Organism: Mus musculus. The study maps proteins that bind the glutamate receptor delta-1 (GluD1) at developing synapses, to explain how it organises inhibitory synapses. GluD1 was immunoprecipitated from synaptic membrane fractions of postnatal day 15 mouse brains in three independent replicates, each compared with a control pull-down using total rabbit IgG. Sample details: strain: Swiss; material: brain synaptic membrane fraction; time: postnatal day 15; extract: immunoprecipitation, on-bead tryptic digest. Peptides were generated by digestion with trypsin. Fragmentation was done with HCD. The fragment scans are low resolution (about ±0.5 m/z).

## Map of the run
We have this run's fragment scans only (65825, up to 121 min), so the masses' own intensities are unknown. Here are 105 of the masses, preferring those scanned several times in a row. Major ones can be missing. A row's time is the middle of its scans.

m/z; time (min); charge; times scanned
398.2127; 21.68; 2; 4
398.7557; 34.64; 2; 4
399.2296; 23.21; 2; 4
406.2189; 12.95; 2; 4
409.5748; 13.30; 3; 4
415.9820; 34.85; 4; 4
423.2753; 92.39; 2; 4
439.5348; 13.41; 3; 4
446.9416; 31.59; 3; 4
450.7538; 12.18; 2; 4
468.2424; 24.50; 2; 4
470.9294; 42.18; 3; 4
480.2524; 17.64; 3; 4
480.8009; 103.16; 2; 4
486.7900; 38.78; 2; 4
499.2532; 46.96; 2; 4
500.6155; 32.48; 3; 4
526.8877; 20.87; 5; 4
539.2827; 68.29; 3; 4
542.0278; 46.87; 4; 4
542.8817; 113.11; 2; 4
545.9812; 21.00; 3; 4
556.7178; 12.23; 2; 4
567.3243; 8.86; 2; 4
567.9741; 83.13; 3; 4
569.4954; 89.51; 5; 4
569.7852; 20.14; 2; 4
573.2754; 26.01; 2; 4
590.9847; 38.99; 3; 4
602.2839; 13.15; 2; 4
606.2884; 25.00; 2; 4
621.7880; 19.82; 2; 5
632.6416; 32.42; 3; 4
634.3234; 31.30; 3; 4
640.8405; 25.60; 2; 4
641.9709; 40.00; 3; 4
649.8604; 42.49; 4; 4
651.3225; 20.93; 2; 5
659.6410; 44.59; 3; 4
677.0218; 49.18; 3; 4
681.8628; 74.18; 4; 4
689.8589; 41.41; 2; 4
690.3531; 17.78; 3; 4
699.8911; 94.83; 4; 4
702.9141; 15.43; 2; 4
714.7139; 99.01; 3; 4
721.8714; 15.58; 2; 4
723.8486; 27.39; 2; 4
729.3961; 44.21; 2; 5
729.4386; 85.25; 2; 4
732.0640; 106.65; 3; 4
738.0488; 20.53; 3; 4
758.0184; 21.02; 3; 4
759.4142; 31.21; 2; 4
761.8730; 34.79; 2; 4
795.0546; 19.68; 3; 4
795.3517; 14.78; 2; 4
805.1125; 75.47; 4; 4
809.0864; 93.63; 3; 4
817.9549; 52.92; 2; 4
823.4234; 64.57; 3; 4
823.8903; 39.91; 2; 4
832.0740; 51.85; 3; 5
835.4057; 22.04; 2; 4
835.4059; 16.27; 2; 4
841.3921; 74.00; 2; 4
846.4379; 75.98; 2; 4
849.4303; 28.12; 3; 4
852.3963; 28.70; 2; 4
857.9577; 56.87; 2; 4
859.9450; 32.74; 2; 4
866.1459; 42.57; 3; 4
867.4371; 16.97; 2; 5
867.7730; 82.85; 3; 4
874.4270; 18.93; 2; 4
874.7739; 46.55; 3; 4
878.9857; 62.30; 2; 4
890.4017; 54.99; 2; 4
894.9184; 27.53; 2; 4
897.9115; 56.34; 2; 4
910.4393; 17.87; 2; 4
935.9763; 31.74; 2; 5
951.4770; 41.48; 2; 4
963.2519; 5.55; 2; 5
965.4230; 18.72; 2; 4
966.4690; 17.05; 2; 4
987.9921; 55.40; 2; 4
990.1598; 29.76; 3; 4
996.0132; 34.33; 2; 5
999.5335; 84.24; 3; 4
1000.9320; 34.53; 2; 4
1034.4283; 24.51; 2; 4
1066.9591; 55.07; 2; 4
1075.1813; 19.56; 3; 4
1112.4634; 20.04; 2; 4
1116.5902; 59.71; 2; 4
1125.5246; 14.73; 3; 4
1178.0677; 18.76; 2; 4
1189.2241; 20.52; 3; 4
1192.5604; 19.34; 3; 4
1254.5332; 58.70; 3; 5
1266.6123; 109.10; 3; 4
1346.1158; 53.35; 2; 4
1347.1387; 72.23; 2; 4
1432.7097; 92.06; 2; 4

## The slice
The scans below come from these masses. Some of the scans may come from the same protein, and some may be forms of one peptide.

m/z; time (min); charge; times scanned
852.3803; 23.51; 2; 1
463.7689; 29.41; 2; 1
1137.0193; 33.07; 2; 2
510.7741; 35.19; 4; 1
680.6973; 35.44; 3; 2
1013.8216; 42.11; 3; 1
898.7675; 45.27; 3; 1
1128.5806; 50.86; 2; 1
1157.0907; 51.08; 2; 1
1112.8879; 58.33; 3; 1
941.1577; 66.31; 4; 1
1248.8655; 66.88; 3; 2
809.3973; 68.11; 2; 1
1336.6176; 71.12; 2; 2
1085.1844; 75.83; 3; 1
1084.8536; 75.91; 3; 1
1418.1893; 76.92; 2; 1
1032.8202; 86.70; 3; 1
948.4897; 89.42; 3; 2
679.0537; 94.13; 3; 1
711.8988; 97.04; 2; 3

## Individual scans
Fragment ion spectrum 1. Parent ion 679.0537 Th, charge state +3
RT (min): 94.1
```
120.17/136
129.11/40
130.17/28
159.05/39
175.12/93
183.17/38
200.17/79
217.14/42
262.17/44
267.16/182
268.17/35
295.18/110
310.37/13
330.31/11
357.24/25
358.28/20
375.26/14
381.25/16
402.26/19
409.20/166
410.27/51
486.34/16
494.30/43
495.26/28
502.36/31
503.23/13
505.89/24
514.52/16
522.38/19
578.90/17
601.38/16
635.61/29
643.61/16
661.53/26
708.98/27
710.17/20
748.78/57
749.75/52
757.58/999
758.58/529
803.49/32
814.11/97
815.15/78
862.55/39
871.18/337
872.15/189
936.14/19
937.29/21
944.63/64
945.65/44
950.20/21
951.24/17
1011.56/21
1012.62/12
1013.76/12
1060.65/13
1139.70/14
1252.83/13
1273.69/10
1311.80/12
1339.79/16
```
Assigned peaks:
175.12 y1 +R
502.36 y4 +TLL
635.61 y10²⁺
708.98 y11²⁺ +F
757.58 y12²⁺ +P
814.11 y13²⁺ +I
871.18 y14²⁺ +N
944.63 y15²⁺ +F
295.18 b2 +FF
409.20 b3 +N
1011.56 y8-NH3
505.89 y8-H2O²⁺
267.16 a2
494.30 a4
120.17 imm. F
410.27 b3+i
503.23 y4+i
1012.62 y8-NH3+i
Candidate: FFNIPFLQLQRETLLR, 0.99
Protein: Rab-like protein 6 (Rabl6, Q5U3K5)

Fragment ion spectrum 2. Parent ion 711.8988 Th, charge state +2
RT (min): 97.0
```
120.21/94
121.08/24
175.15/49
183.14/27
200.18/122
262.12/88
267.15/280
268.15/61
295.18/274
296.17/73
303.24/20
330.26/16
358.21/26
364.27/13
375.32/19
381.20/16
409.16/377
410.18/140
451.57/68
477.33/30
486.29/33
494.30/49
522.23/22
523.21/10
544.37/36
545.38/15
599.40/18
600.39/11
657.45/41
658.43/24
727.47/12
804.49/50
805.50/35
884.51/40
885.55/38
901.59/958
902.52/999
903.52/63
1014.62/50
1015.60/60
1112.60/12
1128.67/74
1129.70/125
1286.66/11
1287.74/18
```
Relative to scan 1, this peptide measures about 612.36 Da lighter. Shared peaks include that scan's b2, b3 and y1. Moved by the same mass, divided by the ion's charge: scan 1's y12²⁺ to 451.57 (y7²⁺ here).
Assigned peaks:
175.15 y1 +R
303.24 y2 +Q
544.37 y4 +QL
657.45 y5 +L
804.49 y6 +F
901.59 y7 +P
451.57 y7²⁺
1014.62 y8 +I
1128.67 y9 +N
295.18 b2 +FF
409.16 b3 +N
522.23 b4 +I
884.51 y7-NH3
267.15 a2
381.20 a3
494.30 a4
410.18 b3+i
523.21 b4+i
545.38 y4+i
Candidate: FFNIPFLQLQR, 0.99
Protein: Rab-like protein 6 (Rabl6, Q5U3K5)

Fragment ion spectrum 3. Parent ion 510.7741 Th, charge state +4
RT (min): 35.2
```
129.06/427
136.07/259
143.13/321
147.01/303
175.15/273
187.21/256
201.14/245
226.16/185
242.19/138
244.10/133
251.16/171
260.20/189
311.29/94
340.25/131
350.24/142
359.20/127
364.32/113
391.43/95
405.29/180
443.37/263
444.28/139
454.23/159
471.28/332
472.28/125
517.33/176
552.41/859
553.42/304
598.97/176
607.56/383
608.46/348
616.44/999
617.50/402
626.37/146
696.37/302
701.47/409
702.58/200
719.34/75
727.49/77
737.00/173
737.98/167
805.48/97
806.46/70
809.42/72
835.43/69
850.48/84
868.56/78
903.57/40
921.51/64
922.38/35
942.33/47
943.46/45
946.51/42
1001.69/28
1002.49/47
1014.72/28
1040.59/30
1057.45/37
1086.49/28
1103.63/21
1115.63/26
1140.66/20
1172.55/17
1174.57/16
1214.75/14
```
Assigned peaks:
175.15 y1 +R
1103.63 y9
552.41 y9²⁺
616.44 y10²⁺ +Q
701.47 y12²⁺ +GL
737.00 y13²⁺ +A
244.10 b2 +DK
471.28 b4 +NI
696.37 b7 +PAG
809.42 b8 +L
405.29 b8²⁺
868.56 y7-NH3
1086.49 y9-NH3
607.56 y10-H2O²⁺
226.16 b2-H2O
340.25 b3-H2O
454.23 b4-NH3
626.37 y5-NH3 or b12-H2O²⁺
472.28 b4+i
Candidate: DKNIPAGLQSMNQALQRR, 0.99
Protein: Rab-like protein 6 (Rabl6, Q5U3K5)

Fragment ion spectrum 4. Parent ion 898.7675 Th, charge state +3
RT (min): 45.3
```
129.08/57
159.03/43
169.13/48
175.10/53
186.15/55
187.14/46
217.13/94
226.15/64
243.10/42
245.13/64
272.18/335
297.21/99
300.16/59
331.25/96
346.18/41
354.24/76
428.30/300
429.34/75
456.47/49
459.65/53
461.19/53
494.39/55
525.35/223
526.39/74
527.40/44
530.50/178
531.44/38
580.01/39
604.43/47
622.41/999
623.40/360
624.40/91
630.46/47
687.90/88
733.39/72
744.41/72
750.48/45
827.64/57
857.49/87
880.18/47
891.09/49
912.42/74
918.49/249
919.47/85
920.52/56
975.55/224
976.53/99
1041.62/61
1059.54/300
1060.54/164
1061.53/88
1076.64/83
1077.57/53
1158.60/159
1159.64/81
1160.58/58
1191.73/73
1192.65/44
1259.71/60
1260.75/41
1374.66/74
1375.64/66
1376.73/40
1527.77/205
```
Assigned peaks:
331.25 y3 +PSK
428.30 y4 +P
525.35 y5 +P
622.41 y6 +P
750.48 y7 +Q
918.49 y9 +PA
975.55 y10 +G
1076.64 y11 +T
1191.73 y12 +D
245.13 b2 +FP
744.41 b6
857.49 b7 +L
1059.54 b9 +SD
530.50 b9²⁺
1158.60 b10 +V
580.01 b10²⁺
1259.71 b11 +T
630.46 b11²⁺
1374.66 b12 +D
687.90 b12²⁺
129.08 y1-H2O
604.43 y6-H2O
733.39 y7-NH3
1041.62 b9-H2O
217.13 a2 or y2-NH3
526.39 y5+i
623.40 y6+i
976.53 y10+i
1060.54 b9+i
1077.57 y11+i
1159.64 b10+i
1192.65 y12+i
1260.75 b11+i
1375.64 b12+i
Candidate: FPVREDLSDVTDEDTGPAQPPPPSK, 0.99
Protein: Rab-like protein 6 (Rabl6, Q5U3K5)

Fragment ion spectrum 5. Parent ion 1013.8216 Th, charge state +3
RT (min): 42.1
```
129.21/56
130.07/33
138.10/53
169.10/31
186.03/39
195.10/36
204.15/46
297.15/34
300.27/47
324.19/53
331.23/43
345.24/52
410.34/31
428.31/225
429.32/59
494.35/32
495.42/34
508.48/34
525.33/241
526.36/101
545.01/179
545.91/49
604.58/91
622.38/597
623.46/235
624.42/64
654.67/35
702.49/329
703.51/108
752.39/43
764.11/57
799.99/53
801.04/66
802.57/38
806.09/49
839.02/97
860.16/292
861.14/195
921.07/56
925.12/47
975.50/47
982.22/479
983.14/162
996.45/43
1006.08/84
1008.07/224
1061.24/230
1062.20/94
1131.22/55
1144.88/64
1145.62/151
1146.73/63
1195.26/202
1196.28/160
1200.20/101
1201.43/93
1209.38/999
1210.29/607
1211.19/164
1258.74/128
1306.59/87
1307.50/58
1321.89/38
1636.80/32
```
Assigned peaks:
331.23 y3 +PSK
428.31 y4 +P
525.33 y5 +P
622.38 y6 +P
975.50 y10
345.24 b3 +MGR
545.01 b9²⁺
702.49 b12²⁺ +LSD
802.57 b14²⁺ +VT
860.16 b15²⁺ +D
982.22 b17²⁺ +ED
1061.24 b19²⁺ +TG
1209.38 b22²⁺ +PAQ
839.02 b23³⁺ +P
1306.59 b24²⁺ +P
129.21 y1-H2O
410.34 y4-H2O
1200.20 b22-H2O²⁺
429.32 y4+i
526.36 y5+i
623.46 y6+i
Candidate: MGRFPVREDLSDVTDEDTGPAQPPPPSK at M+1, 0.55 or other, 0.45
Protein: Rab-like protein 6 (Rabl6, Q5U3K5), if the peptide is right

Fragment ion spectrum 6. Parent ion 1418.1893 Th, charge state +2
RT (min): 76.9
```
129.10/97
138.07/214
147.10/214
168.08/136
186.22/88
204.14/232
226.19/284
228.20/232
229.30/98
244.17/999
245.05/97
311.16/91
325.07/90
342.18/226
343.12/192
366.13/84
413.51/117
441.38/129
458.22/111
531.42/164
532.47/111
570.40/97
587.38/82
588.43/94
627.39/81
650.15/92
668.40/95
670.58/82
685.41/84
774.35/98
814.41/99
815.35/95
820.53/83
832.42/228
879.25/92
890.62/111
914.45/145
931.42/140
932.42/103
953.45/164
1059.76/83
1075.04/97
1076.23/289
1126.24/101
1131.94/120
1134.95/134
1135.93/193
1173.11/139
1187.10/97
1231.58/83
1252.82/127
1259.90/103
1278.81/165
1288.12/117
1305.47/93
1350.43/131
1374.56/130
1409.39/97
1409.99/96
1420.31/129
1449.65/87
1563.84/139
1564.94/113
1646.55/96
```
Assigned peaks:
147.10 y1 +K
244.17 y2 +P
531.42 y5 +TSV
1278.81 y11
1563.84 y14 +GLD
1076.23 y19²⁺
228.20 b2 +VQ
342.18 b3 +N
441.38 b4 +V
570.40 b5 +E
685.41 b6 +D
832.42 b7 +F
931.42 b8 +V
129.10 y1-H2O
226.19 y2-H2O
668.40 b6-NH3
814.41 b7-H2O
914.45 b8-NH3
1409.39 precursor-H2O²⁺
932.42 b8+i
1564.94 y14+i
Candidate: VQNVEDFVPEDGLDRSFLEDTSVPK, 0.99
Protein: Rab-like protein 6 (Rabl6, Q5U3K5)

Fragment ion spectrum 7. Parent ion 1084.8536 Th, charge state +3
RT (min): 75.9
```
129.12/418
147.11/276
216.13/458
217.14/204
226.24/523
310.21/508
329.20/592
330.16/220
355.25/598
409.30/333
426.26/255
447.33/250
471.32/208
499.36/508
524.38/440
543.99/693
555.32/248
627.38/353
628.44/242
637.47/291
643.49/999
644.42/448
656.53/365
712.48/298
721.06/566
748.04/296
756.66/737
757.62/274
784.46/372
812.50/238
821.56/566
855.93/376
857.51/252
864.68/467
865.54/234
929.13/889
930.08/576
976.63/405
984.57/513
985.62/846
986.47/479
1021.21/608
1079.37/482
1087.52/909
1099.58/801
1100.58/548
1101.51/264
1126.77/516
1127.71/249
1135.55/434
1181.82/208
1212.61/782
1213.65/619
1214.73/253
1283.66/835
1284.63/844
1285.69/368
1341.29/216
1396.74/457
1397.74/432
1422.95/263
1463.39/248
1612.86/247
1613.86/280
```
Assigned peaks:
147.11 y1 +K
310.21 y2 +Y
409.30 y3 +V
524.38 y4 +D
637.47 y5 +L
784.46 y6 +F
984.57 y8 +AE
1099.58 y9 +D
1212.61 y10 +L
1283.66 y11 +A
1396.74 y12 +L
1612.86 y14 +SE
329.20 b3 +RGD
499.36 b5 +GL
627.38 b6 +K
857.51 b8 +TE
543.99 b10²⁺ +ND
656.53 b12²⁺ +PQ
721.06 b13²⁺ +E
756.66 b14²⁺ +A
864.68 b16²⁺ +ES
929.13 b17²⁺ +E
985.62 b18²⁺ +L
1021.21 b19²⁺ +A
1422.95 b26²⁺
976.63 b18-H2O²⁺
471.32 a5
129.12 a1 or y1-H2O
1100.58 y9+i
1213.65 y10+i
1284.63 y11+i
1397.74 y12+i
1613.86 y14+i
Candidate: RGDGLKTENDPQEAESELALDAEFLDVYK, 0.99
Protein: Rab-like protein 6 (Rabl6, Q5U3K5)

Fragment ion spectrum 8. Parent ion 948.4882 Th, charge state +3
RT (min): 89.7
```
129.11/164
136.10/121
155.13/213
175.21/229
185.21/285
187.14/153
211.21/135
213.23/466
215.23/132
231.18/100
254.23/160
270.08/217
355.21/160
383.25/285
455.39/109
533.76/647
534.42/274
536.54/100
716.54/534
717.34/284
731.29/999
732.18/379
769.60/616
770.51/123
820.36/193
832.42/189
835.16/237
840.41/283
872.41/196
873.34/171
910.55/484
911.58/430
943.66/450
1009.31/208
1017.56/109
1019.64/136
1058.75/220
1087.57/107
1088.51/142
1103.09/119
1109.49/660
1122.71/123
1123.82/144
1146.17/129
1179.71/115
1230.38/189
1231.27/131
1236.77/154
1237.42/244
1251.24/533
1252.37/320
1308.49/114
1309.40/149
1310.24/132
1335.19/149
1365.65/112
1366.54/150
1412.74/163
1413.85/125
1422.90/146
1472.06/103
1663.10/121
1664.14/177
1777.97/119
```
Assigned peaks:
175.21 y1 +R
910.55 y8
533.76 y9²⁺ +R
731.29 y18³⁺
769.60 y19³⁺ +D
840.41 y21³⁺ +PD
213.23 b2 +VI
1412.74 b12
1663.10 b14 +HL
832.42 b14²⁺
1777.97 b15 +D
1335.19 b23²⁺
185.21 a2
716.54 y6 or y12²⁺
136.10 imm. Y
1413.85 b12+i
Candidate: VILPDDVRDFIEHLDRPPGSSYFR, 0.90
Protein: Rab-like protein 6 (Rabl6, Q5U3K5)

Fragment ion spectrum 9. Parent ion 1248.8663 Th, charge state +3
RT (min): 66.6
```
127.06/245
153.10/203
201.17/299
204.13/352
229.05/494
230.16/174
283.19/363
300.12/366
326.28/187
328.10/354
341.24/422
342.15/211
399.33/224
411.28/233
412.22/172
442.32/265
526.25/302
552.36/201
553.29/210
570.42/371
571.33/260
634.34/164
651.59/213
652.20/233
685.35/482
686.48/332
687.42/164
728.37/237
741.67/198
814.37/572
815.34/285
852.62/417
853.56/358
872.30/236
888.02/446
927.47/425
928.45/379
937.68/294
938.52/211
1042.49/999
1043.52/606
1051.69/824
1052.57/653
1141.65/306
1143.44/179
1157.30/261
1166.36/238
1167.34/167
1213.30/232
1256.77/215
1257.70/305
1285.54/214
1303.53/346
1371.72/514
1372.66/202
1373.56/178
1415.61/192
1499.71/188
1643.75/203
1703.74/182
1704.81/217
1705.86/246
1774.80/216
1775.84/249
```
Assigned peaks:
204.13 y2 +GK
341.24 y3 +H
442.32 y4 +T
570.42 y5 +Q
685.35 y6 +D
814.37 y7 +E
927.47 y8 +I
1042.49 y9 +D
1141.65 y10 +V
1256.77 y11 +D
1371.72 y12 +D
1499.71 y13 +Q
1703.74 y15 +GF
852.62 y15²⁺
1774.80 y16 +A
888.02 y16²⁺
937.68 y17²⁺ +V
1051.69 y19²⁺ +PM
1257.70 y24²⁺
283.19 b3 +GPQ
411.28 b4 +Q
526.25 b5 +D
728.37 b7 +SD
1415.61 b14
1643.75 b17 +GGN
553.29 y5-NH3
1285.54 b13-NH3
127.06 a2
1213.30 y23-H2O²⁺ or b12-H2O
1043.52 y9+i
1372.66 y12+i
1704.81 y15+i
1775.84 y16+i
Candidate: GPQQDSDSDDGEALGGNPMVAGFQDDVDIEDQTHGK, 0.99
Protein: Rab-like protein 6 (Rabl6, Q5U3K5)

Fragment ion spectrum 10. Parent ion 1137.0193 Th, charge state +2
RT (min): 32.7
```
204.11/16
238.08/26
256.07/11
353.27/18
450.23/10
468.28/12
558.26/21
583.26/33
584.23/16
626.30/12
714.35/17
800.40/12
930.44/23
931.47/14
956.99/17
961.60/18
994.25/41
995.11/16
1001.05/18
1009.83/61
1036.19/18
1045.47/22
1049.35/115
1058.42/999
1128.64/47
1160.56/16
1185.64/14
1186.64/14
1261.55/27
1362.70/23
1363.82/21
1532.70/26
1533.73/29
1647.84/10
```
Assigned peaks:
204.11 y2 +GK
558.26 y5 +PQE
714.35 y6 +R
930.44 y8 +SE
1045.47 y9 +D
1261.55 y11 +TD
1362.70 y12 +T
1532.70 y14 +GL
1009.83 y18²⁺
1058.42 y19²⁺ +P
256.07 b3 +GTP
626.30 b6 +PWS
238.08 b3-H2O
1049.35 y19-H2O²⁺ or y19-NH3²⁺
931.47 y8+i
1363.82 y12+i
1533.73 y14+i
Candidate: GTPPWSDGLTTDDSERPQEGK, 0.99
Protein: Rab-like protein 6 (Rabl6, Q5U3K5)

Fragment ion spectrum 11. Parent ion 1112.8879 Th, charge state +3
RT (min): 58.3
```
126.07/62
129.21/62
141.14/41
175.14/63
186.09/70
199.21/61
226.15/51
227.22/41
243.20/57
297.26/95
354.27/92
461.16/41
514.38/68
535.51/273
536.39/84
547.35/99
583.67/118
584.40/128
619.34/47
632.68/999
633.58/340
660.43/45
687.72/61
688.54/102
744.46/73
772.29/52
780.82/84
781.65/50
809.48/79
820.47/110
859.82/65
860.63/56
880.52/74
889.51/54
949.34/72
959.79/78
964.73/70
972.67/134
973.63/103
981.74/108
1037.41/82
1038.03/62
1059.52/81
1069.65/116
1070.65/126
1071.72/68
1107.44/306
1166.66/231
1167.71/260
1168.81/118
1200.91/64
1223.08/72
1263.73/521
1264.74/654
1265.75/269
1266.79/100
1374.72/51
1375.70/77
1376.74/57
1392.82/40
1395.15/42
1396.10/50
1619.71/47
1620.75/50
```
Against scan 4, the neutral mass is about 642.36 Da heavier. Recurring here: scan 4's b6, b9 and b12. Moved by the same mass: scan 4's y7 to 1392.82 (y13 here).
Assigned peaks:
175.14 y1 +R
547.35 y5
660.43 y6 +L
972.67 y9 +PSK
1069.65 y10 +P
535.51 y10²⁺
1166.66 y11 +P
1263.73 y12 +P
632.68 y12²⁺
1392.82 y13 +Q(deam)
780.82 y15²⁺ +PA
809.48 y16²⁺ +G
744.46 b6
1059.52 b9 +LSD
1374.72 b12 +VTD
1037.41 b19²⁺
1375.70 y13-NH3
973.63 y9+i
1376.74 y13-NH3+i
Candidate: FPVREDLSDVTDEDTGPAQ(deam)PPPPSKLPGAFR, 0.65 or FPVREDLSDVTDEDTGPAQPPPPSKLPGAFR at M+1, 0.05 or other, 0.30
Protein: Rab-like protein 6 (Rabl6, Q5U3K5), if the peptide is right

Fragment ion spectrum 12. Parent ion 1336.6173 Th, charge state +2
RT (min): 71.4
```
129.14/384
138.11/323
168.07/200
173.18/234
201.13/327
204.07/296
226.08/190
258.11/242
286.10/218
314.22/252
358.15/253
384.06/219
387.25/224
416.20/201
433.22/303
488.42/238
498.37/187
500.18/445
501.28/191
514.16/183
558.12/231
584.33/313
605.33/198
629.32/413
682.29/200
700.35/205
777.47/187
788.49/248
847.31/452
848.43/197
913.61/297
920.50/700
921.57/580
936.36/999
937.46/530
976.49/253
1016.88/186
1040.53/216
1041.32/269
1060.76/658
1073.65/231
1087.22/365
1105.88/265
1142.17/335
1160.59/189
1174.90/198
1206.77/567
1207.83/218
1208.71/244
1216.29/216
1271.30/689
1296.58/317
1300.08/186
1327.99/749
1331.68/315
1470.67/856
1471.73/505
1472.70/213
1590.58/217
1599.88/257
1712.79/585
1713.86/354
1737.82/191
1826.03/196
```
Assigned peaks:
936.36 y9
1470.67 y14
1712.79 y18
1826.03 y19 +L
913.61 y19²⁺
1087.22 y22²⁺ +EAF
258.11 b3 +AAD
387.25 b4 +E
500.18 b5 +L
629.32 b6 +E
700.35 b7 +A
847.31 b8 +F
1599.88 b17
1060.76 b23²⁺
1142.17 b24²⁺ +Y
1206.77 b25²⁺ +E
1271.30 b26²⁺ +E
682.29 b7-H2O
1327.99 precursor-H2O²⁺
501.28 b5+i
848.43 b8+i
937.46 y9+i
1471.73 y14+i
1713.86 y18+i
Candidate: AADELEAFLGGGAPGSRHPGGGDYEEL, 0.99
Protein: Rab-like protein 6 (Rabl6, Q5U3K5)

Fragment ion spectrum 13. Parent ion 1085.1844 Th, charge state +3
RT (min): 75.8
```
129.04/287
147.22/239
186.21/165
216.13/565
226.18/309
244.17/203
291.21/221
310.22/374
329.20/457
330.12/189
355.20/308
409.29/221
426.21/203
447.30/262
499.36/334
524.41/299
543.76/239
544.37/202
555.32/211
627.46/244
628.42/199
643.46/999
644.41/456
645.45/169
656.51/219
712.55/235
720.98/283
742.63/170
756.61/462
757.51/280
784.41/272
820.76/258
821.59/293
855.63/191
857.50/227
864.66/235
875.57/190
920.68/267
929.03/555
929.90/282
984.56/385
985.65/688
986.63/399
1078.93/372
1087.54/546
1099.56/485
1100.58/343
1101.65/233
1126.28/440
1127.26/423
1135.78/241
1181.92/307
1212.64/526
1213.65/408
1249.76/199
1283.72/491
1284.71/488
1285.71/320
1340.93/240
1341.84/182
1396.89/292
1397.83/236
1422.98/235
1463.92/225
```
Relative to scan 7, this peptide measures about 0.99 Da heavier. Shared peaks include scan 7's y3, y4, y6, y8, y9, y10, y11 and y12.
Assigned peaks:
147.22 y1 +K
310.22 y2 +Y
409.29 y3 +V
524.41 y4 +D
784.41 y6 +FL
984.56 y8 +AE
1099.56 y9 +D
1212.64 y10 +L
1283.72 y11 +A
1396.89 y12 +L
329.20 b3 +RGD
499.36 b5 +GL
627.46 b6 +K
857.50 b8 +TE
1087.54 b10 +N(deam)D
544.37 b10²⁺
821.59 b15²⁺
1135.78 b21²⁺
920.68 b17-H2O²⁺
186.21 a2
129.04 y1-H2O or a1
1100.58 y9+i
1213.65 y10+i
1284.71 y11+i
1397.83 y12+i
Candidate: RGDGLKTEN(deam)DPQEAESELALDAEFLDVYK, 0.80 or other, 0.20
Protein: Rab-like protein 6 (Rabl6, Q5U3K5), if the peptide is right

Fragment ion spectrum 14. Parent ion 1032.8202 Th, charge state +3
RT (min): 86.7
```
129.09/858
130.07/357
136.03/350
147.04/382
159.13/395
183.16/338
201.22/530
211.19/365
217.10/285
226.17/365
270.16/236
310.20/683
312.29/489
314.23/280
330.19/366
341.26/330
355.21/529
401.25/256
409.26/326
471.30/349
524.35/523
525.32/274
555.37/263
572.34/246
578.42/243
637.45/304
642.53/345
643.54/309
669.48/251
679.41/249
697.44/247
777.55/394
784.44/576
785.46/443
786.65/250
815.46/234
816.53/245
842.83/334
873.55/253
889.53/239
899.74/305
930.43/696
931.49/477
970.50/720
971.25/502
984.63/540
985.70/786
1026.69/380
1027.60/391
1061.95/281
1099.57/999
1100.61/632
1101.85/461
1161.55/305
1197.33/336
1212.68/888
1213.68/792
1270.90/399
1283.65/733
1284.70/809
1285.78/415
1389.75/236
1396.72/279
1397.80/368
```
Relative to scan 7, the neutral mass is about 156.10 Da lighter. Shared peaks include that scan's y4, y5, y6, y8, y9, y10, y11 and y12. Moved by the same mass, divided by the ion's charge: scan 7's b6 to 471.30 (b5 here), b12²⁺ to 578.42 (b11²⁺ here).
Assigned peaks:
147.04 y1 +K
310.20 y2 +Y
409.26 y3 +V
524.35 y4 +D
637.45 y5 +L
784.44 y6 +F
984.63 y8 +AE
1099.57 y9 +D
1212.68 y10 +L
1283.65 y11 +A
1396.72 y12 +L
471.30 b5
572.34 b6 +T
815.46 b8 +EN
930.43 b9 +D
1027.60 b10 +P
578.42 b11²⁺ +Q
1284.70 b12 +E
555.37 b6-NH3
669.48 b13-H2O²⁺
136.03 imm. Y
931.49 b9+i
1100.61 y9+i
1213.68 y10+i
1285.78 b12+i
Candidate: GDGLKTENDPQEAESELALDAEFLDVYK, 0.99
Protein: Rab-like protein 6 (Rabl6, Q5U3K5)

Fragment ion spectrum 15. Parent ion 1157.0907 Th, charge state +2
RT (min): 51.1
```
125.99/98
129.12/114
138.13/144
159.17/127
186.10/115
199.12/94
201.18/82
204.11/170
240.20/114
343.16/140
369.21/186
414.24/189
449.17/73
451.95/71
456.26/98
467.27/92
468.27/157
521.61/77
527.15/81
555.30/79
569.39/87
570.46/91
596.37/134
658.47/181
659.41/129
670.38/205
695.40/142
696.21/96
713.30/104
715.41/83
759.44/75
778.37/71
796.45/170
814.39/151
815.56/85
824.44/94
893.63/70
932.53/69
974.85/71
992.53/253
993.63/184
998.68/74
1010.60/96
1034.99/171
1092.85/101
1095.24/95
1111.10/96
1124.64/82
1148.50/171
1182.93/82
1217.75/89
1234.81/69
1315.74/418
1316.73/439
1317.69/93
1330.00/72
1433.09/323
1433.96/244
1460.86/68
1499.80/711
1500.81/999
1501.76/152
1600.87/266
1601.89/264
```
Assigned peaks:
824.44 y8
992.53 y10 +PA
1315.74 y13 +PPE
658.47 y13²⁺
1499.80 y15 +PS
1600.87 y16 +T
1034.99 y21²⁺
159.17 b2 +GT
713.30 b8
814.39 b9 +T
998.68 b11 +PS
467.27 b6-H2O
596.37 b7-H2O
695.40 b8-H2O
796.45 b9-H2O
893.63 b10-H2O
343.16 y3 or b4
414.24 b5 or y4
815.56 b9+i
993.63 y10+i
1601.89 y16+i
Candidate: GTSPAAEVTPSPPEPAPALEAPAR, 0.90
Protein: Rab-like protein 6 (Rabl6, Q5U3K5)

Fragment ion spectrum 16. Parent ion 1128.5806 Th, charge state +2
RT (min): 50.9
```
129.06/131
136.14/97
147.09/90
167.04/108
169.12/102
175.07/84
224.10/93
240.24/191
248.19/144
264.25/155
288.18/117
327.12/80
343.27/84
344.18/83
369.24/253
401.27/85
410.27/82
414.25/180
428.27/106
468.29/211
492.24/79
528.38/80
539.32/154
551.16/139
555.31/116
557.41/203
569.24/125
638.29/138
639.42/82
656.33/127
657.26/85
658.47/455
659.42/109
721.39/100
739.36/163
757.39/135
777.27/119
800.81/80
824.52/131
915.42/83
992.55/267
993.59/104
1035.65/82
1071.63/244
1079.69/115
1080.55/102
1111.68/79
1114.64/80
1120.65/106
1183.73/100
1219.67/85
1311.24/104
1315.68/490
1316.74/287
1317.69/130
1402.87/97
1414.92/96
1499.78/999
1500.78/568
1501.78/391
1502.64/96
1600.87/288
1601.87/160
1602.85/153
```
Compared with scan 15, this peptide measures about 57.02 Da lighter. The peaks in common include scan 15's y8, y10, y13, y13²⁺, y15 and y16. Moved by the same mass: scan 15's b9 to 757.39 (b8 here).
Assigned peaks:
175.07 y1 +R
343.27 y3 +PA
414.25 y4 +A
824.52 y8
992.55 y10 +PA
1315.68 y13 +PPE
658.47 y13²⁺
1402.87 y14 +S
1499.78 y15 +P
1600.87 y16 +T
428.27 b5
557.41 b6 +E
757.39 b8 +VT
410.27 b5-H2O
539.32 b6-H2O
638.29 b7-H2O
739.36 b8-H2O
656.33 b7 or y6
993.59 y10+i
1316.74 y13+i
1500.78 y15+i
1601.87 y16+i
Candidate: TSPAAEVTPSPPEPAPALEAPAR, 0.99
Protein: Rab-like protein 6 (Rabl6, Q5U3K5)

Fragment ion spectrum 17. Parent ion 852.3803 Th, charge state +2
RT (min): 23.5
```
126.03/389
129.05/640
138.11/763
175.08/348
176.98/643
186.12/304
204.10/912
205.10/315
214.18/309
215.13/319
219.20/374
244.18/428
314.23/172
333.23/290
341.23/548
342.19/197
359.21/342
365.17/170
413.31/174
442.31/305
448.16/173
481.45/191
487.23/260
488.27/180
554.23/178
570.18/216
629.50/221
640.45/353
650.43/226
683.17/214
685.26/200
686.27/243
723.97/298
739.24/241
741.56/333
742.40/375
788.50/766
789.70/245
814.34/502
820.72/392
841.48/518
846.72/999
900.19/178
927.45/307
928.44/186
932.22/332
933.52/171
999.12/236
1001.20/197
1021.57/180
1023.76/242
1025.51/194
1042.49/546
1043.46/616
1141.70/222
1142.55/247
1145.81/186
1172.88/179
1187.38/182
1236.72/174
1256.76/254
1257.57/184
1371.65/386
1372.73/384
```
Against scan 9, this peptide measures about 2040.83 Da lighter. The peaks in common include scan 9's y5, y6, y7, y8, y9, y10, y11 and y12.
Assigned peaks:
204.10 y2 +GK
341.23 y3 +H
442.31 y4 +T
570.18 y5 +Q
685.26 y6 +D
814.34 y7 +E
927.45 y8 +I
1042.49 y9 +D
1141.70 y10 +V
1256.76 y11 +D
1371.65 y12 +D
686.27 y12²⁺
333.23 b3 +GFQ
448.16 b4 +D
129.05 y1-H2O
186.12 y2-H2O
1025.51 y9-NH3
176.98 a2
928.44 y8+i
1257.57 y11+i
1372.73 y12+i
Candidate: GFQDDVDIEDQTHGK, 0.99
Protein: Rab-like protein 6 (Rabl6, Q5U3K5)

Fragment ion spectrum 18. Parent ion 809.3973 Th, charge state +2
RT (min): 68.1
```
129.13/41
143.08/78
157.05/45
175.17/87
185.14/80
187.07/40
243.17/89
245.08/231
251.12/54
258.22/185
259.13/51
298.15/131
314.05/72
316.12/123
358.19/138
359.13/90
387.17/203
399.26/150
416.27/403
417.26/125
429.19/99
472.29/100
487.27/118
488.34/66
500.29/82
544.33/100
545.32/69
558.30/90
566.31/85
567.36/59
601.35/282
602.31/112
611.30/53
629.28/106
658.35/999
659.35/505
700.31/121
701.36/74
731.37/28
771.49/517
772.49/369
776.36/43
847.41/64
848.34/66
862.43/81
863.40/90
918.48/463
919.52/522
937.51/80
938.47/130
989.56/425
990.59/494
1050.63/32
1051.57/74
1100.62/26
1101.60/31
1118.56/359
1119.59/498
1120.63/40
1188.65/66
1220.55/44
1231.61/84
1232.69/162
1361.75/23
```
Against scan 12, the neutral mass is about 1054.44 Da lighter. The peaks in common include scan 12's b3, b4, b5, b6, b7 and b8. Moved by the same mass: that scan's y14 to 416.27 (y4 here), y18 to 658.35 (y8 here), y19 to 771.49 (y9 here).
Assigned peaks:
175.17 y1 +R
416.27 y4 +PGS
487.27 y5 +A
544.33 y6 +G
601.35 y7 +G
658.35 y8 +G
771.49 y9 +L
918.48 y10 +F
989.56 y11 +A
1118.56 y12 +E
1231.61 y13 +L
143.08 b2 +AA
258.22 b3 +D
387.17 b4 +E
500.29 b5 +L
629.28 b6 +E
700.31 b7 +A
847.41 b8 +F
157.05 y1-H2O
245.08 y2-NH3
399.26 y4-NH3
1100.62 y12-H2O
1101.60 y12-NH3
611.30 b6-H2O
472.29 a5
417.26 y4+i
602.31 y7+i
659.35 y8+i
Candidate: AADELEAFLGGGAPGSR, 0.99
Protein: Rab-like protein 6 (Rabl6, Q5U3K5)

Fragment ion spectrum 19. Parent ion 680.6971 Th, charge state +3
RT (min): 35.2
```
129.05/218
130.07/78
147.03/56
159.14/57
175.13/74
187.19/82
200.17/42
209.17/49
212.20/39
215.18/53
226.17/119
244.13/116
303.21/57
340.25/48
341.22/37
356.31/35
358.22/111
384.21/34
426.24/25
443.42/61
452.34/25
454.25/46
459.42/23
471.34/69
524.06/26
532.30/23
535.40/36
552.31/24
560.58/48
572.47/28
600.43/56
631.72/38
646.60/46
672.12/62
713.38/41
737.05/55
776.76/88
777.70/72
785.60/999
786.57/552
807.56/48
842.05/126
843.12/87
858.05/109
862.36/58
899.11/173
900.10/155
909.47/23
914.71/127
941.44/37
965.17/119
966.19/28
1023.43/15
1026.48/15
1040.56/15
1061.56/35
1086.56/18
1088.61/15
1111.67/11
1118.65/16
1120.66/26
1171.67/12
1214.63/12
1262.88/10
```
Same neutral mass as scan 3, at another charge and at about the same time. The peaks in common include scan 3's b2, b4, y1, y9²⁺ and y13²⁺.
Assigned peaks:
175.13 y1 +R
459.42 y3 +QR
572.47 y4 +L
552.31 y9²⁺
737.05 y13²⁺
785.60 y14²⁺ +P
842.05 y15²⁺ +I
899.11 y16²⁺ +N
244.13 b2 +DK
358.22 b3 +N
471.34 b4 +I
226.17 b2-H2O
340.25 b3-H2O
454.25 b4-NH3
776.76 y14-H2O²⁺ or y14-NH3²⁺
Candidate: DKNIPAGLQSMNQALQRR, 0.99
Protein: Rab-like protein 6 (Rabl6, Q5U3K5)

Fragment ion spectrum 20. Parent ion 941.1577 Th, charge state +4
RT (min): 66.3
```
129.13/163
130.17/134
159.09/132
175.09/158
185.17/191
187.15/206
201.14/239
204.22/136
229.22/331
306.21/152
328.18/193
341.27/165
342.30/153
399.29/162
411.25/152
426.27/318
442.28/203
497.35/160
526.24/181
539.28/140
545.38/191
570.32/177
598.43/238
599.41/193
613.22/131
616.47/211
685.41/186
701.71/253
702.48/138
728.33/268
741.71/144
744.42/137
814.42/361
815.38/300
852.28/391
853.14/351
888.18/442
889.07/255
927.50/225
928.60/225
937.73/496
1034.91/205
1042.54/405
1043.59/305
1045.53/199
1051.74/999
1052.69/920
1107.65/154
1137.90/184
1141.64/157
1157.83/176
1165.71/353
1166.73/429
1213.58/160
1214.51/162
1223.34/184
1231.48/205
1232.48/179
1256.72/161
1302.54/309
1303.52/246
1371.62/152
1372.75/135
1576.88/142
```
Assigned peaks:
204.22 y2 +GK
341.27 y3 +H
442.28 y4 +T
570.32 y5 +Q
685.41 y6 +D
814.42 y7 +E
927.50 y8 +I
1042.54 y9 +D
1141.64 y10 +V
1256.72 y11 +D
1371.62 y12 +D
852.28 y15²⁺ +GFQ
888.18 y16²⁺ +A
937.73 y17²⁺ +V
411.25 b4
526.24 b5 +D
613.22 b6 +S
728.33 b7 +D
1045.53 b10 +SDD
1231.48 b12 +GE
616.47 b12²⁺
1302.54 b13 +A
129.13 y1-H2O
187.15 y2-NH3
1107.65 y20-H2O²⁺
1214.51 b12-NH3
1043.59 y9+i
1232.48 b12+i
1303.52 b13+i
1372.75 y12+i
Candidate: GPQQDSDSDDGEALGGNPM(ox)VAGFQDDVDIEDQTHGK at M+1, 0.85 or other, 0.15
Protein: Rab-like protein 6 (Rabl6, Q5U3K5)

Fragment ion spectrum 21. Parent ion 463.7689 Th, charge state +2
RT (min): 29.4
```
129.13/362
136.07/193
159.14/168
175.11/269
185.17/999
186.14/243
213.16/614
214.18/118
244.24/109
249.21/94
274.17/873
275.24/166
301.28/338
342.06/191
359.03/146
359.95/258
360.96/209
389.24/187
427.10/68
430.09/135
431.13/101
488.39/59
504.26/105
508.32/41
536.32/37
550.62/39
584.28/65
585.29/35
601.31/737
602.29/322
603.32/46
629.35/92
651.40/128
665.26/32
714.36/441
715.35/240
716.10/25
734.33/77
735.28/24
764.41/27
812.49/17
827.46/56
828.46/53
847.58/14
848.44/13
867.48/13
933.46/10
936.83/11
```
Assigned peaks:
175.11 y1 +R
274.17 y2 +V
389.24 y3 +D
504.26 y4 +D
601.31 y5 +P
301.28 y5²⁺
714.36 y6 +L
827.46 y7 +I
213.16 b2 +VI
584.28 y5-NH3
734.33 b7-H2O
185.17 a2
602.29 y5+i
715.35 y6+i
735.28 b7-H2O+i
Candidate: VILPDDVR, 0.99
Protein: Rab-like protein 6 (Rabl6, Q5U3K5)

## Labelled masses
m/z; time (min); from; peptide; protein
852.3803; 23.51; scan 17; GFQDDVDIEDQTHGK; Rabl6
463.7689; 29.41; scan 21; VILPDDVR; Rabl6
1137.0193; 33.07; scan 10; GTPPWSDGLTTDDSERPQEGK; Rabl6
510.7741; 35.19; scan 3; DKNIPAGLQSMNQALQRR; Rabl6
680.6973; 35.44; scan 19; DKNIPAGLQSMNQALQRR; Rabl6
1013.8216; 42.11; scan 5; MGRFPVREDLSDVTDEDTGPAQPPPPSK at M+1 (uncertain); Rabl6, if the peptide is right
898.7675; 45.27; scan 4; FPVREDLSDVTDEDTGPAQPPPPSK; Rabl6
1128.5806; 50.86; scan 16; TSPAAEVTPSPPEPAPALEAPAR; Rabl6
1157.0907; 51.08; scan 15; GTSPAAEVTPSPPEPAPALEAPAR; Rabl6
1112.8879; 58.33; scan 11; FPVREDLSDVTDEDTGPAQ(deam)PPPPSKLPGAFR (uncertain); Rabl6, if the peptide is right
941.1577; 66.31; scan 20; GPQQDSDSDDGEALGGNPM(ox)VAGFQDDVDIEDQTHGK at M+1; Rabl6
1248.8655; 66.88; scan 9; GPQQDSDSDDGEALGGNPMVAGFQDDVDIEDQTHGK; Rabl6
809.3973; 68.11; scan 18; AADELEAFLGGGAPGSR; Rabl6
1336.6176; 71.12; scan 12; AADELEAFLGGGAPGSRHPGGGDYEEL; Rabl6
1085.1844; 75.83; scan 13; RGDGLKTEN(deam)DPQEAESELALDAEFLDVYK (uncertain); Rabl6, if the peptide is right
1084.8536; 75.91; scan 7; RGDGLKTENDPQEAESELALDAEFLDVYK; Rabl6
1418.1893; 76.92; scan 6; VQNVEDFVPEDGLDRSFLEDTSVPK; Rabl6
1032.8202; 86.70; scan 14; GDGLKTENDPQEAESELALDAEFLDVYK; Rabl6
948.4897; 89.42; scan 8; VILPDDVRDFIEHLDRPPGSSYFR; Rabl6
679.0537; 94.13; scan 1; FFNIPFLQLQRETLLR; Rabl6
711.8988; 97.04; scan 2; FFNIPFLQLQR; Rabl6

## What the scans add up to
- Scans 1, 2, 3, 4, 6, 7, 8, 9, 10, 12, 14, 15, 16, 17, 18, 19, 20 and 21: 16 peptides of Rab-like protein 6 (Rabl6, Q5U3K5). These scans cover residues 18-35, 110-138, 185-208, 226-241, 375-423, 431-466, 525-545, 587-611 and 699-725 of its 725 residues. Scans 5, 11 and 13 may belong here too.